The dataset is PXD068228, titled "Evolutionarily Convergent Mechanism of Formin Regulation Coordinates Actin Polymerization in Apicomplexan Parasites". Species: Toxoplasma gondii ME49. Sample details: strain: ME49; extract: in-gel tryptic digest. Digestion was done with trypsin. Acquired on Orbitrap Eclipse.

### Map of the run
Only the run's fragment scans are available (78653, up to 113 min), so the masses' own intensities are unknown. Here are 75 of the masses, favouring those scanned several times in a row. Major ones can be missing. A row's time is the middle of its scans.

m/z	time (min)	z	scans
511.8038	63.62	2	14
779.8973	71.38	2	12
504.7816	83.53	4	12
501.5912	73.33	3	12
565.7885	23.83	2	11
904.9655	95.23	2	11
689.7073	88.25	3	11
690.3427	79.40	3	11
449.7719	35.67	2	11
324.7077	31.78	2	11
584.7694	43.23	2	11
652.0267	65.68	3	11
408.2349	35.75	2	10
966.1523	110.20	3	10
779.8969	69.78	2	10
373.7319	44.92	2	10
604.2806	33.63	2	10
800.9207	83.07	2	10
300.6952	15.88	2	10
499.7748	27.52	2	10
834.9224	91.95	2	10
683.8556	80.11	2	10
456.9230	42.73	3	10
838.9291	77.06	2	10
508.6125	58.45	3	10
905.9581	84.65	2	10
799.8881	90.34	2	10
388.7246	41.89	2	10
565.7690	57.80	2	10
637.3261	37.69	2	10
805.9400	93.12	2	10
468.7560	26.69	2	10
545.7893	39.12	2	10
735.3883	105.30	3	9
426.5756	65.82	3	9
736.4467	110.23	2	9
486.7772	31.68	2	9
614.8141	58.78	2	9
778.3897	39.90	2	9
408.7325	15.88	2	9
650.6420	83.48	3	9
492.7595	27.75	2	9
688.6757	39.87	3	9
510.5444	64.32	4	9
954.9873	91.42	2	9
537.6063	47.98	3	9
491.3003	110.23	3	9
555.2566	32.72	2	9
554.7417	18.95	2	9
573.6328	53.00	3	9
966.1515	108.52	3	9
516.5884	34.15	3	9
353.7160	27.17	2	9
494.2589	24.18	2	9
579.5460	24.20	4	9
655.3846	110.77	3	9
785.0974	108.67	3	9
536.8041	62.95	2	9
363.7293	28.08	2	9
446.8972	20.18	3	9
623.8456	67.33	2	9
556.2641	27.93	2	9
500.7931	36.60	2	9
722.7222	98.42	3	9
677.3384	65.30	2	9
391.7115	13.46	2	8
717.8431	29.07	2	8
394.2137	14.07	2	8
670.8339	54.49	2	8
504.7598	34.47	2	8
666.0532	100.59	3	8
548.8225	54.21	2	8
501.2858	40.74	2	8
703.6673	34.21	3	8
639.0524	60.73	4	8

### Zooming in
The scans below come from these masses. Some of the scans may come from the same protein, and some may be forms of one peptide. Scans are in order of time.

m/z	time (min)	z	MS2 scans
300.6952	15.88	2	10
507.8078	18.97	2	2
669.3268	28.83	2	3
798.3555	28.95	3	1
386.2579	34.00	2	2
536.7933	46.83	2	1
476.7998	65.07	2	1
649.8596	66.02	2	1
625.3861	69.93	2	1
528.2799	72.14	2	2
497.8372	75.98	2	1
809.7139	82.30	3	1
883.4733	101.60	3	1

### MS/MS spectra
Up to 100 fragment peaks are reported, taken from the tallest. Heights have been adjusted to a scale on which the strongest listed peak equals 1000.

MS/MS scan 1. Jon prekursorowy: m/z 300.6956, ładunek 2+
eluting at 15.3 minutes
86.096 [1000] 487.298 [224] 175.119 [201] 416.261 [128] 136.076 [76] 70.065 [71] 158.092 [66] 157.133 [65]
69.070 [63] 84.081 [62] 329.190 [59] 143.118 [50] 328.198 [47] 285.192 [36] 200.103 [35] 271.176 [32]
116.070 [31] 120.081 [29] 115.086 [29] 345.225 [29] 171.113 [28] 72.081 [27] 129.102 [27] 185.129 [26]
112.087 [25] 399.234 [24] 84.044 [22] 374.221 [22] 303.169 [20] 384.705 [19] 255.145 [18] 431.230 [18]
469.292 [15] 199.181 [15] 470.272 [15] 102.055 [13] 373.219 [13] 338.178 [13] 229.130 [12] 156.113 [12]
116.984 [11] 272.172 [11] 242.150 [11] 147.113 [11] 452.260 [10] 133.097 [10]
Match: not identified

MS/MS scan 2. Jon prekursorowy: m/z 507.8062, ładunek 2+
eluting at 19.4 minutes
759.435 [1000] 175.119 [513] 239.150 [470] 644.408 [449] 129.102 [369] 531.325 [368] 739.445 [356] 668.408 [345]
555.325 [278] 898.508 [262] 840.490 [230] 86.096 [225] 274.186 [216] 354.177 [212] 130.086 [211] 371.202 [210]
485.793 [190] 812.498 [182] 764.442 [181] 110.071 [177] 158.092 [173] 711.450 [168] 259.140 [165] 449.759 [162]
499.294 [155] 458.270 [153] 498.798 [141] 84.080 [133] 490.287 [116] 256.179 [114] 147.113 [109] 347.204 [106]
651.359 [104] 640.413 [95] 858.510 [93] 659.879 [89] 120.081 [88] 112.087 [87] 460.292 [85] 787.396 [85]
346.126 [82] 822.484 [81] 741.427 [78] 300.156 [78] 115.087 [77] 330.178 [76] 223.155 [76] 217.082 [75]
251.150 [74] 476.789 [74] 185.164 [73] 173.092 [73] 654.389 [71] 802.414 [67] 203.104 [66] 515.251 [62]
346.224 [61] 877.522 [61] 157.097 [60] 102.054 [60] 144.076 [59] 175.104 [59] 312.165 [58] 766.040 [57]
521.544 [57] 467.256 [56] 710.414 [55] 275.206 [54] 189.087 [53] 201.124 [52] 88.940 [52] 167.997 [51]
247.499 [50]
Match: KGNALGVVTR - 0.65
Protein: Uncharacterized protein (TGME49_205170, A0A125YRS0), if the peptide is right
Peak assignments:
imm(K-NH3) 84.080
imm(L/I) 86.096
imm(R-NH3) 112.087
y1-NH3 158.092
y1 175.119
y2-NH3 259.140
b4-NH3 354.177
b4 371.202
b5-NH3 467.256
precursor-H2O^2+ 498.798
precursor-NH3^2+ 499.294
y5 531.325
y6 644.408
a8 711.450
b8 739.445
a9 812.498
b9-H2O 822.484
b9 840.490

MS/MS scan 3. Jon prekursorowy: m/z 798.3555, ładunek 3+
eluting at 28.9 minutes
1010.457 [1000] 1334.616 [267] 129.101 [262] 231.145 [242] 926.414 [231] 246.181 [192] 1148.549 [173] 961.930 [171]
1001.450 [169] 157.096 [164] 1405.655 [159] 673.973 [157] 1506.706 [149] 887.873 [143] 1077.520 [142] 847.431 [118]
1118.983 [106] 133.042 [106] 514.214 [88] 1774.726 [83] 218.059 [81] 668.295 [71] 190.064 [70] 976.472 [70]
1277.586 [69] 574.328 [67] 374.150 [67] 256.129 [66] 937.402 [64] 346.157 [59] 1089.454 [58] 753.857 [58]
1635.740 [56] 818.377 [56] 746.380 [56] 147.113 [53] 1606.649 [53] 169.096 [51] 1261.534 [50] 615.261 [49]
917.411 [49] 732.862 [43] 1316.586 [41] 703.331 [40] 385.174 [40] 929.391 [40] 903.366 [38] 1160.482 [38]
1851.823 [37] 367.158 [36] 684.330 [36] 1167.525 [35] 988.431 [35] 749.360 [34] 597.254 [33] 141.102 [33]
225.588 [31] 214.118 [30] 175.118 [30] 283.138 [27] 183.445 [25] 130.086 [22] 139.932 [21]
Match: GVGC[+57.0215]PASEETAGEATETGDRGDVK - 0.99
Protein: TPPC8 first Ig-like domain-containing protein (TGME49_214610, S8GDL9)
Peak assignments:
a2 129.101
y1-NH3 130.086
imm(C(cam)) 133.042
int PA-CO 141.102
y1 147.113
b2 157.096
int PA 169.096
int GC[+57.0215]-CO 190.064
b3 214.118
int GC[+57.0215] 218.059
y2 246.181
int PAS 256.129
b4 374.150
int PASE 385.174
int PASEE 514.214
y5 574.328
int PASEET 615.261
y14^2+ 703.331
y7 746.380
y15^2+ 753.857
y16^2+ 818.377
y8 847.431
y18-H2O^2+ 917.411
y18^2+ 926.414
y19^2+ 961.930
y9 976.472
b20^2+ 988.431
y20-H2O^2+ 1001.450
y20^2+ 1010.457
y10 1077.520
y22^2+ 1118.983
y11 1148.549
y12 1277.586
y13 1334.616
y14 1405.655
y15 1506.706
y16 1635.740
y18 1851.823

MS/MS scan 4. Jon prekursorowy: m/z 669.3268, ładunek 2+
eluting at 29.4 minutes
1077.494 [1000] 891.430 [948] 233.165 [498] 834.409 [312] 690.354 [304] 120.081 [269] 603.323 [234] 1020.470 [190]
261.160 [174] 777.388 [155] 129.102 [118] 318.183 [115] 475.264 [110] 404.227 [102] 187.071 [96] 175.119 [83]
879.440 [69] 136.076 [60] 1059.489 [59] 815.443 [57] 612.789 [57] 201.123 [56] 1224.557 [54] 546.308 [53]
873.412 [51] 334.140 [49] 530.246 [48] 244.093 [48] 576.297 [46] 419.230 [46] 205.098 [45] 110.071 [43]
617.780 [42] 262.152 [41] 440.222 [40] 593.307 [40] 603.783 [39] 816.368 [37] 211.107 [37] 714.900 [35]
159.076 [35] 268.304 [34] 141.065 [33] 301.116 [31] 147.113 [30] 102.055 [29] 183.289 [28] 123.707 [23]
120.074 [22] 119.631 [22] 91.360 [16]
Match: LFGEGGSSGAAAASR - 0.99
Protein: TPPC8 first Ig-like domain-containing protein (TGME49_214610, S8GDL9)
Peak assignments:
imm(E) 102.055
imm(F) 120.081
int AS-H2O 141.065
int AS 159.076
y1 175.119
int GE 187.071
int FG 205.098
a2 233.165
int GEG 244.093
b2 261.160
y2 262.152
int GEGG 301.116
b3 318.183
int FGE 334.140
y4 404.227
y5 475.264
y13-H2O^2+ 530.246
y7 603.323
y14-H2O^2+ 603.783
y14^2+ 612.789
y8 690.354
y9 777.388
y10 834.409
y11-H2O 873.412
y11 891.430
y12 1020.470
y13-H2O 1059.489
y13 1077.494
y14 1224.557

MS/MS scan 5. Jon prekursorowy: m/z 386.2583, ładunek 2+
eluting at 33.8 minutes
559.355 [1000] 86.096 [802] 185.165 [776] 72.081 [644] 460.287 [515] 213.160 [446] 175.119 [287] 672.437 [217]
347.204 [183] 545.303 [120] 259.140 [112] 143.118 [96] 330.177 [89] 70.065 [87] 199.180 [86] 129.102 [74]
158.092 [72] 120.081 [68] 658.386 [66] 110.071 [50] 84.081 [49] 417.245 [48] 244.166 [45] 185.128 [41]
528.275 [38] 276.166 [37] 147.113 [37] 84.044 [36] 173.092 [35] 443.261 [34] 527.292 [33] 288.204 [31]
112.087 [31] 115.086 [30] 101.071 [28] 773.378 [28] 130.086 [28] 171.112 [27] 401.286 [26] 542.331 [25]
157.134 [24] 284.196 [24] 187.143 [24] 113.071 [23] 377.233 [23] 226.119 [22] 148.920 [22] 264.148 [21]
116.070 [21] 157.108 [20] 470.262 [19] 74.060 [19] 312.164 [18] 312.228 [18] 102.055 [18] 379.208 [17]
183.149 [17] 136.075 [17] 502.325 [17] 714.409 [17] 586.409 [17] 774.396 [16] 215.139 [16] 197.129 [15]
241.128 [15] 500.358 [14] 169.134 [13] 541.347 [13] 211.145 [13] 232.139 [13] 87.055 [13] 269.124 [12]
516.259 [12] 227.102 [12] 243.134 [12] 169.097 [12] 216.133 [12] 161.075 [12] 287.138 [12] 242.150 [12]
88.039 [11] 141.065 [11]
Match: VLASLLR - 0.98
Protein: TPPC8 first Ig-like domain-containing protein (TGME49_214610, S8GDL9)
Peak assignments:
imm(V) 72.081
imm(L/I) 86.096
imm(R-NH3) 112.087
y1-H2O 157.108
int LA-CO 157.134
y1-NH3 158.092
y1 175.119
int LA 185.128
a2 185.165
b2 213.160
b3 284.196
y2 288.204
y3 401.286
y5-H2O 541.347
y5-NH3 542.331
y5 559.355
y6 672.437

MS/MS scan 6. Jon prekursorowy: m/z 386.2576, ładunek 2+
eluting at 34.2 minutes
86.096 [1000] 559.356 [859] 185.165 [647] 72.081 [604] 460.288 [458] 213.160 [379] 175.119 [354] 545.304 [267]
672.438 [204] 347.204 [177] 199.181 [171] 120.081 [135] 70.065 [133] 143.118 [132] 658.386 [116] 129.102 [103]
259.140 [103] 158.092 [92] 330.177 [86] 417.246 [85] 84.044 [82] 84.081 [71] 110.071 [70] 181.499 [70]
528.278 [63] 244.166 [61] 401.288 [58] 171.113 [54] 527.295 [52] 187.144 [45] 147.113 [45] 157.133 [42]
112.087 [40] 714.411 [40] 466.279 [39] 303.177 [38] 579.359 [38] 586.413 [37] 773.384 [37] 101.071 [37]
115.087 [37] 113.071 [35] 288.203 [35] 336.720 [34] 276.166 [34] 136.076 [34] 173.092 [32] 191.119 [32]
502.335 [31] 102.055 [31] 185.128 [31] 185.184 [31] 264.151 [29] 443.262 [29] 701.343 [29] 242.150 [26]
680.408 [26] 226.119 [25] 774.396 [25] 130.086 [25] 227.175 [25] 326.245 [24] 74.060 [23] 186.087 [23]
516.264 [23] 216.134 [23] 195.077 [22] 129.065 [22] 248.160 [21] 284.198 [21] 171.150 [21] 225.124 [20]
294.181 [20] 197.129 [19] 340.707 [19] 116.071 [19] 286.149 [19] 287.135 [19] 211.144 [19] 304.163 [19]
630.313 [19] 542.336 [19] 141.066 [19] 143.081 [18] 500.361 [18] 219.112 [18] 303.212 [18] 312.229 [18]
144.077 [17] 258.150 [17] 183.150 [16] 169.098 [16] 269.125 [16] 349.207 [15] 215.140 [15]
The same precursor as scan 5 and at about the same time. Shared peaks include that scan's b2, b3, y1, y2, y3, y5 and y6.
Match: VLASLLR - 0.95
Protein: TPPC8 first Ig-like domain-containing protein (TGME49_214610, S8GDL9)
Peak assignments:
imm(V) 72.081
imm(L/I) 86.096
imm(R-NH3) 112.087
int LA-CO 157.133
y1-NH3 158.092
y1 175.119
int LA 185.128
a2 185.165
int LL-CO 199.181
b2 213.160
int LL 227.175
b3 284.198
y2 288.203
y6^2+ 336.720
y3 401.288
y5 559.356
y6 672.438

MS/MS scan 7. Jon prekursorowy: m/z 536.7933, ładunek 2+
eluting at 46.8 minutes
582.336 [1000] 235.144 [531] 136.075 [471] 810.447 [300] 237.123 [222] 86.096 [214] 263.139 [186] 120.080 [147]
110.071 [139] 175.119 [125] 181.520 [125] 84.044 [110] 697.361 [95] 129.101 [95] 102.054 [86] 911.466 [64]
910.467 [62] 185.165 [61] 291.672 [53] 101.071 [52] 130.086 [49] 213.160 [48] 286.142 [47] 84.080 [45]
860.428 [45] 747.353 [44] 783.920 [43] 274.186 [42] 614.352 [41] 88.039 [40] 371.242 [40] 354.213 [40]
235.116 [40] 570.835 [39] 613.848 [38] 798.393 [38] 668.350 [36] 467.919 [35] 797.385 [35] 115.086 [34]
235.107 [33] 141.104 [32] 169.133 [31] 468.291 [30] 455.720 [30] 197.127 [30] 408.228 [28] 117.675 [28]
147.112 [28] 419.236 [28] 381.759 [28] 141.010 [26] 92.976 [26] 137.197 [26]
Match: YVLDPNPVR - 0.99
Protein: TPPC8 first Ig-like domain-containing protein (TGME49_214610, S8GDL9)
Peak assignments:
imm(L/I) 86.096
imm(D) 88.039
imm(Y) 136.075
int PV-CO 169.133
y1 175.119
int VL-CO 185.165
int PV 197.127
int VL 213.160
a2 235.144
b2 263.139
y2 274.186
y5^2+ 291.672
y3-NH3 354.213
y3 371.242
y5 582.336
y6 697.361
y7 810.447

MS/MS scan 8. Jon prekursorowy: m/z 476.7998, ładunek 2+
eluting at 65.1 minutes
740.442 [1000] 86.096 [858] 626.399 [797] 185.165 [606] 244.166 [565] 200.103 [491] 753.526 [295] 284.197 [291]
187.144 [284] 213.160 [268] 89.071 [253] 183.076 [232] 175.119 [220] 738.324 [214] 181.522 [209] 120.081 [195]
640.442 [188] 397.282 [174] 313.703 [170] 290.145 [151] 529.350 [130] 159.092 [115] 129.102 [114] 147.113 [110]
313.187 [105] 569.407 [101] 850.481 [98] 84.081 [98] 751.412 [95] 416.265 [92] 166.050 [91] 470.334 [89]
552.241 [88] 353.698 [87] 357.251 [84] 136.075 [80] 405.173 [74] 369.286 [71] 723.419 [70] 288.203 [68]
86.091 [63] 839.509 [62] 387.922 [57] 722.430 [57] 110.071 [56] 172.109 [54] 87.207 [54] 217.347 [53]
Match: LVNPLQLR - 0.99
Protein: TPPC8 first Ig-like domain-containing protein (TGME49_214610, S8GDL9)
Peak assignments:
imm(L/I) 86.096
y1 175.119
a2 185.165
b2 213.160
y2 288.203
y5^2+ 313.703
y3 416.265
y4 529.350
y5 626.399
y6-NH3 723.419
y6 740.442
y7 839.509
Looks chimeric with: AQLAVLLPK, 2+, precursor 476.81. Ions: y1 147.113, b2 200.103, y2 244.166, b3 313.187, y3 357.251, y4 470.334, y6 640.442, y7 753.526

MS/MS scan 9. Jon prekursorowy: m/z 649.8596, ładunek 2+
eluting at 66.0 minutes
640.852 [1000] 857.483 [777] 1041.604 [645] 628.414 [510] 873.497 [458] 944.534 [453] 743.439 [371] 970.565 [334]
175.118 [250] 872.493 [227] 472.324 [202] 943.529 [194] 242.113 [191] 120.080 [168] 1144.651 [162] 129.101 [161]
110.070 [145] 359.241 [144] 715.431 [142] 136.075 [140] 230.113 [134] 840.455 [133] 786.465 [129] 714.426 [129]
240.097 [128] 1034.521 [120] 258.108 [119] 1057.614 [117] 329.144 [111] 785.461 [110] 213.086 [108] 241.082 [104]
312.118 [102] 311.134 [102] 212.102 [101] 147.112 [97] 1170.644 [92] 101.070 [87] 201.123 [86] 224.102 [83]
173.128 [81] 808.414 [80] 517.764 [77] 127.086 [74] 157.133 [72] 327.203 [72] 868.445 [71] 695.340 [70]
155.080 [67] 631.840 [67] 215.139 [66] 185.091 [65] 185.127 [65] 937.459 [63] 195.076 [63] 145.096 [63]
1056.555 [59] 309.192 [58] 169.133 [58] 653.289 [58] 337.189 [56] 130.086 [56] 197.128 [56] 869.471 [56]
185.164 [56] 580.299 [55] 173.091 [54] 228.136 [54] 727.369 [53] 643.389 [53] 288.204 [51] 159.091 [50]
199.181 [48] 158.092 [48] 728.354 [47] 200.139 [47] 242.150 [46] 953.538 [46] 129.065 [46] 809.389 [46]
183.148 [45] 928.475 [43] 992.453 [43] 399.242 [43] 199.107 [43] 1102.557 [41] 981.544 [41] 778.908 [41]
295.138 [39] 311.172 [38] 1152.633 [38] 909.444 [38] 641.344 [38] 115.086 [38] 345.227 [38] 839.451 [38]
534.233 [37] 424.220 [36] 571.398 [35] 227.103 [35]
Match: QEALNDGVLALR - 0.99
Protein: TPPC8 first Ig-like domain-containing protein (TGME49_214610, S8GDL9)
Peak assignments:
a1 101.070
int AL-CO 157.133
y1-NH3 158.092
y1 175.118
int AL 185.127
int LN-CO 200.139
int LN 228.136
a2 230.113
b2-H2O 240.097
b2-NH3 241.082
b2 258.108
y2 288.204
b3-H2O 311.134
b3-NH3 312.118
b3 329.144
y3 359.241
b4-H2O 424.220
y4 472.324
y5 571.398
y6 628.414
precursor-H2O^2+ 640.852
precursor-NH3^2+ 641.344
b6-H2O 653.289
y7 743.439
y8-NH3 840.455
y8 857.483
y9-NH3 953.538
y9 970.565
y10 1041.604
y11-H2O 1152.633
y11 1170.644

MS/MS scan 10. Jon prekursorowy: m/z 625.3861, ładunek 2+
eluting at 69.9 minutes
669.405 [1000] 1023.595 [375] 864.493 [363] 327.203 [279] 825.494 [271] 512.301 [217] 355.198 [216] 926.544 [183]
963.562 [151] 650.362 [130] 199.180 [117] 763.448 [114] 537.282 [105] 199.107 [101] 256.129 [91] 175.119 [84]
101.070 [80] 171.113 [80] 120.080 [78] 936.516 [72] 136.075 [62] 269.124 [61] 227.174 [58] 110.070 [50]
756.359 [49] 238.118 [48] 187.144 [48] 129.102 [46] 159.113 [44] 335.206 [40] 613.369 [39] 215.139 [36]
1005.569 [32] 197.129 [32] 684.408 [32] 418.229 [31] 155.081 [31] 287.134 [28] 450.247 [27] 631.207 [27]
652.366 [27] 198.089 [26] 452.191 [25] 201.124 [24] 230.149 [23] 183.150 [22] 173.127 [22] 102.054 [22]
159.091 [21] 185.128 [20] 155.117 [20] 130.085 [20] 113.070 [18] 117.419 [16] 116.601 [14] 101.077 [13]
Match: LLPTGVPGQVLR - 0.90
Protein: TPPC8 first Ig-like domain-containing protein (TGME49_214610, S8GDL9)
Peak assignments:
imm(Q) 101.070
int PG 155.081
int PT-CO 171.113
y1 175.119
int VP 197.129
int PT 199.107
a2 199.180
b2 227.174
int PTG-H2O 238.118
int PTG 256.129
y6^2+ 335.206
int PTGV 355.198
y10^2+ 512.301
y6 669.405
y8 825.494
y9 926.544
y10 1023.595

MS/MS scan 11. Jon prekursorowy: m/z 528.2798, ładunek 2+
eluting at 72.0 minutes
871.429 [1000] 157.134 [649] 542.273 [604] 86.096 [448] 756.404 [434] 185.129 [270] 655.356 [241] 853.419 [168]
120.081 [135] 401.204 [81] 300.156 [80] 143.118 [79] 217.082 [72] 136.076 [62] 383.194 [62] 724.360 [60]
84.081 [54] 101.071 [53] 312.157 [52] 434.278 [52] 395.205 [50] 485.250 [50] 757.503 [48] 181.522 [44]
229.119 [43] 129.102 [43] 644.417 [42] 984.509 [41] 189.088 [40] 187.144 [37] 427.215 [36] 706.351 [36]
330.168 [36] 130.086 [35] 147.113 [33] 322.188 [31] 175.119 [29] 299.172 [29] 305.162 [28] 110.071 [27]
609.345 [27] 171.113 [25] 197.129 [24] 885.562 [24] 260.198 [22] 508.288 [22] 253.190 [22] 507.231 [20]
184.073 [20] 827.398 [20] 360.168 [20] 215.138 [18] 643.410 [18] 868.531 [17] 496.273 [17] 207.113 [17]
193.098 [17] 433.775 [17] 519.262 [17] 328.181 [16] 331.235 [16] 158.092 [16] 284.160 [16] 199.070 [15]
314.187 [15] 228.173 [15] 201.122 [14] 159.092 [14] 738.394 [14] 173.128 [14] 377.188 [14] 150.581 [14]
Match: no reliable match

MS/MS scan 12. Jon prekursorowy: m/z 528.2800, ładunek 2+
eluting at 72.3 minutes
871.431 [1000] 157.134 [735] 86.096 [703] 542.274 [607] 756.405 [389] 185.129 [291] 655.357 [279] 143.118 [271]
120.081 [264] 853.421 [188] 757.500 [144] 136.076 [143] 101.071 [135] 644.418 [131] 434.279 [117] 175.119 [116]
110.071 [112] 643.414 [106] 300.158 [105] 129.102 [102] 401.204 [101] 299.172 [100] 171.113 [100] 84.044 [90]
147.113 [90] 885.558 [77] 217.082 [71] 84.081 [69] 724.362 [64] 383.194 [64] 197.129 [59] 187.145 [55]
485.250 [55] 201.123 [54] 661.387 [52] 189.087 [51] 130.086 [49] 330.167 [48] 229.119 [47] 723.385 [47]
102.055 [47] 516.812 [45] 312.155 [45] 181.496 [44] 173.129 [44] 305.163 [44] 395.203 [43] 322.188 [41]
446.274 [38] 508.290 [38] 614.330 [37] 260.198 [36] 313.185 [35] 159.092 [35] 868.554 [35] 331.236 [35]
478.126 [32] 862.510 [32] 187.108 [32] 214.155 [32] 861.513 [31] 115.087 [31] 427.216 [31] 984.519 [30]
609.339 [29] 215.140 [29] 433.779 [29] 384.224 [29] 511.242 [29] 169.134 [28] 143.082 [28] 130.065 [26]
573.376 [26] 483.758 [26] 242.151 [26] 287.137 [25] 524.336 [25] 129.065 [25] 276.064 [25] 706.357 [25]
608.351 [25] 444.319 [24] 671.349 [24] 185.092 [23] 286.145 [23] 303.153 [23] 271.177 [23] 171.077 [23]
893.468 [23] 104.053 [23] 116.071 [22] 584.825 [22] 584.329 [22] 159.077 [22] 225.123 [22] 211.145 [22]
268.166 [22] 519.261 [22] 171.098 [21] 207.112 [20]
Match: no confident match

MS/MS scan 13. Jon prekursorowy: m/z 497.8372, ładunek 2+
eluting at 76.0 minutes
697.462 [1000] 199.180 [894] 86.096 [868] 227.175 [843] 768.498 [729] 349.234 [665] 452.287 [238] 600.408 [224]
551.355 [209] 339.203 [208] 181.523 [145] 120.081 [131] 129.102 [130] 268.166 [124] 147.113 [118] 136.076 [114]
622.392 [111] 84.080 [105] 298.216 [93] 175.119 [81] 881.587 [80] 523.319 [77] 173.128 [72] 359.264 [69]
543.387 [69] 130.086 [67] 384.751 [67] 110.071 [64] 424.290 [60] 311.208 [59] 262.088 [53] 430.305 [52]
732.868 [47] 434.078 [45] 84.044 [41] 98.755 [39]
Match: LLAPGLALVK - 0.99
Protein: TPPC8 first Ig-like domain-containing protein (TGME49_214610, S8GDL9)
Peak assignments:
imm(K-NH3) 84.080
imm(L/I) 86.096
y1-H2O 129.102
y1-NH3 130.086
y1 147.113
a2 199.180
b2 227.175
int PGL 268.166
b3 298.216
int LAPG 339.203
y7^2+ 349.234
y3 359.264
y8^2+ 384.751
a5 424.290
y4 430.305
b5 452.287
y5 543.387
int PGLALV 551.355
y6 600.408
y7 697.462
y8 768.498
y9 881.587

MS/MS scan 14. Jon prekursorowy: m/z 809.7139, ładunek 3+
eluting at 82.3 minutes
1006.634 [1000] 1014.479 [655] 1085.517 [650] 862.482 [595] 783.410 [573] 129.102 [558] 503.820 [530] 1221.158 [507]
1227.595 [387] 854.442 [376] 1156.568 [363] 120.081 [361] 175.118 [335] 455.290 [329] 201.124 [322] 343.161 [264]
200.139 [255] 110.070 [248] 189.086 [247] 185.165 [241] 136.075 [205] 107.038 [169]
Match: GGGSPTEGSDLLEAAAC[+57.0215]ASDAVHVR - 0.90
Protein: TPPC8 first Ig-like domain-containing protein (TGME49_214610, S8GDL9)
Peak assignments:
imm(H) 110.070
y1 175.118
int GSPT 343.161
y7 783.410
y8 854.442
y9 1014.479
y10 1085.517
y11 1156.568
y12 1227.595

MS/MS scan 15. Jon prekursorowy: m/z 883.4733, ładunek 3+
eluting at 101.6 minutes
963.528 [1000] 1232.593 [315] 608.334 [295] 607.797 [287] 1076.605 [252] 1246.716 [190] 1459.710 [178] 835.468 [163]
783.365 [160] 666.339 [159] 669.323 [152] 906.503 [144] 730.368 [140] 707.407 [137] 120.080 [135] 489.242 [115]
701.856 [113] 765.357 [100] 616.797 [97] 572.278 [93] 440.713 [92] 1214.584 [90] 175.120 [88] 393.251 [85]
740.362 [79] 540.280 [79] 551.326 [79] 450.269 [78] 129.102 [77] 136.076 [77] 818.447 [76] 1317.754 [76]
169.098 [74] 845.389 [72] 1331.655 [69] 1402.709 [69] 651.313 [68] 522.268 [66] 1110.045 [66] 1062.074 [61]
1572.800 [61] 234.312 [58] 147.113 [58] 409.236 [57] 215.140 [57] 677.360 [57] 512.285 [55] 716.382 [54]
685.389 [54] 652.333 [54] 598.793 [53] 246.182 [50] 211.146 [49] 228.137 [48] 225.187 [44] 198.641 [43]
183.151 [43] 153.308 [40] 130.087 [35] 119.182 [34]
Match: GAGPSGLEGGPPPSAVAGLLGAQVGTGFVK - 0.99
Protein: TPPC8 first Ig-like domain-containing protein (TGME49_214610, S8GDL9)
Peak assignments:
imm(F) 120.080
y1-H2O 129.102
y1-NH3 130.087
y1 147.113
int QV 228.137
y2 246.182
y3 393.251
y8-H2O^2+ 409.236
y4 450.269
a7 512.285
b7-H2O 522.268
b7 540.280
y5 551.326
y6 608.334
b8-H2O 651.313
b8 669.323
y7 707.407
b10-H2O 765.357
b10 783.365
y8-NH3 818.447
y8 835.468
y9 906.503
y10 963.528
y11 1076.605
b15-H2O 1214.584
b15 1232.593
y13 1246.716
y14 1317.754
b16 1331.655
b17 1402.709
b18 1459.710
b19 1572.800

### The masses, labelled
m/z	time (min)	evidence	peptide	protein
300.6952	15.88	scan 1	no label	-
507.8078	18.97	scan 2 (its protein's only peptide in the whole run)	KGNALGVVTR (uncertain)	Uncharacterized protein (A0A125YRS0), if the peptide is right (rests on one peptide)
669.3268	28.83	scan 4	LFGEGGSSGAAAASR	TPPC8 first Ig-like domain-containing protein (S8GDL9)
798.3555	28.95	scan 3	GVGC[+57.0215]PASEETAGEATETGDRGDVK	TPPC8 first Ig-like domain-containing protein (S8GDL9)
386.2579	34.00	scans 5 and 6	VLASLLR	TPPC8 first Ig-like domain-containing protein (S8GDL9)
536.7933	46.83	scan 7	YVLDPNPVR	TPPC8 first Ig-like domain-containing protein (S8GDL9)
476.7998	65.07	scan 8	LVNPLQLR	TPPC8 first Ig-like domain-containing protein (S8GDL9)
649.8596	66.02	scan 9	QEALNDGVLALR	TPPC8 first Ig-like domain-containing protein (S8GDL9)
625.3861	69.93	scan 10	LLPTGVPGQVLR	TPPC8 first Ig-like domain-containing protein (S8GDL9)
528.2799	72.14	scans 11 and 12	no label	-
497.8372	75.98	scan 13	LLAPGLALVK	TPPC8 first Ig-like domain-containing protein (S8GDL9)
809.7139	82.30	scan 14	GGGSPTEGSDLLEAAAC[+57.0215]ASDAVHVR	TPPC8 first Ig-like domain-containing protein (S8GDL9)
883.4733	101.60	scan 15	GAGPSGLEGGPPPSAVAGLLGAQVGTGFVK	TPPC8 first Ig-like domain-containing protein (S8GDL9)

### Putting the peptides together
- Scans 3, 4, 5, 6, 7, 8, 9, 10, 13, 14 and 15: 10 peptides of TPPC8 first Ig-like domain-containing protein (TGME49_214610, S8GDL9). These scans cover residues 468-476, 1554-1565, 1684-1691, 1824-1838, 1890-1901, 2218-2241, 2362-2386, 2756-2765, 2857-2863 and 2943-2972 of its 3383 residues.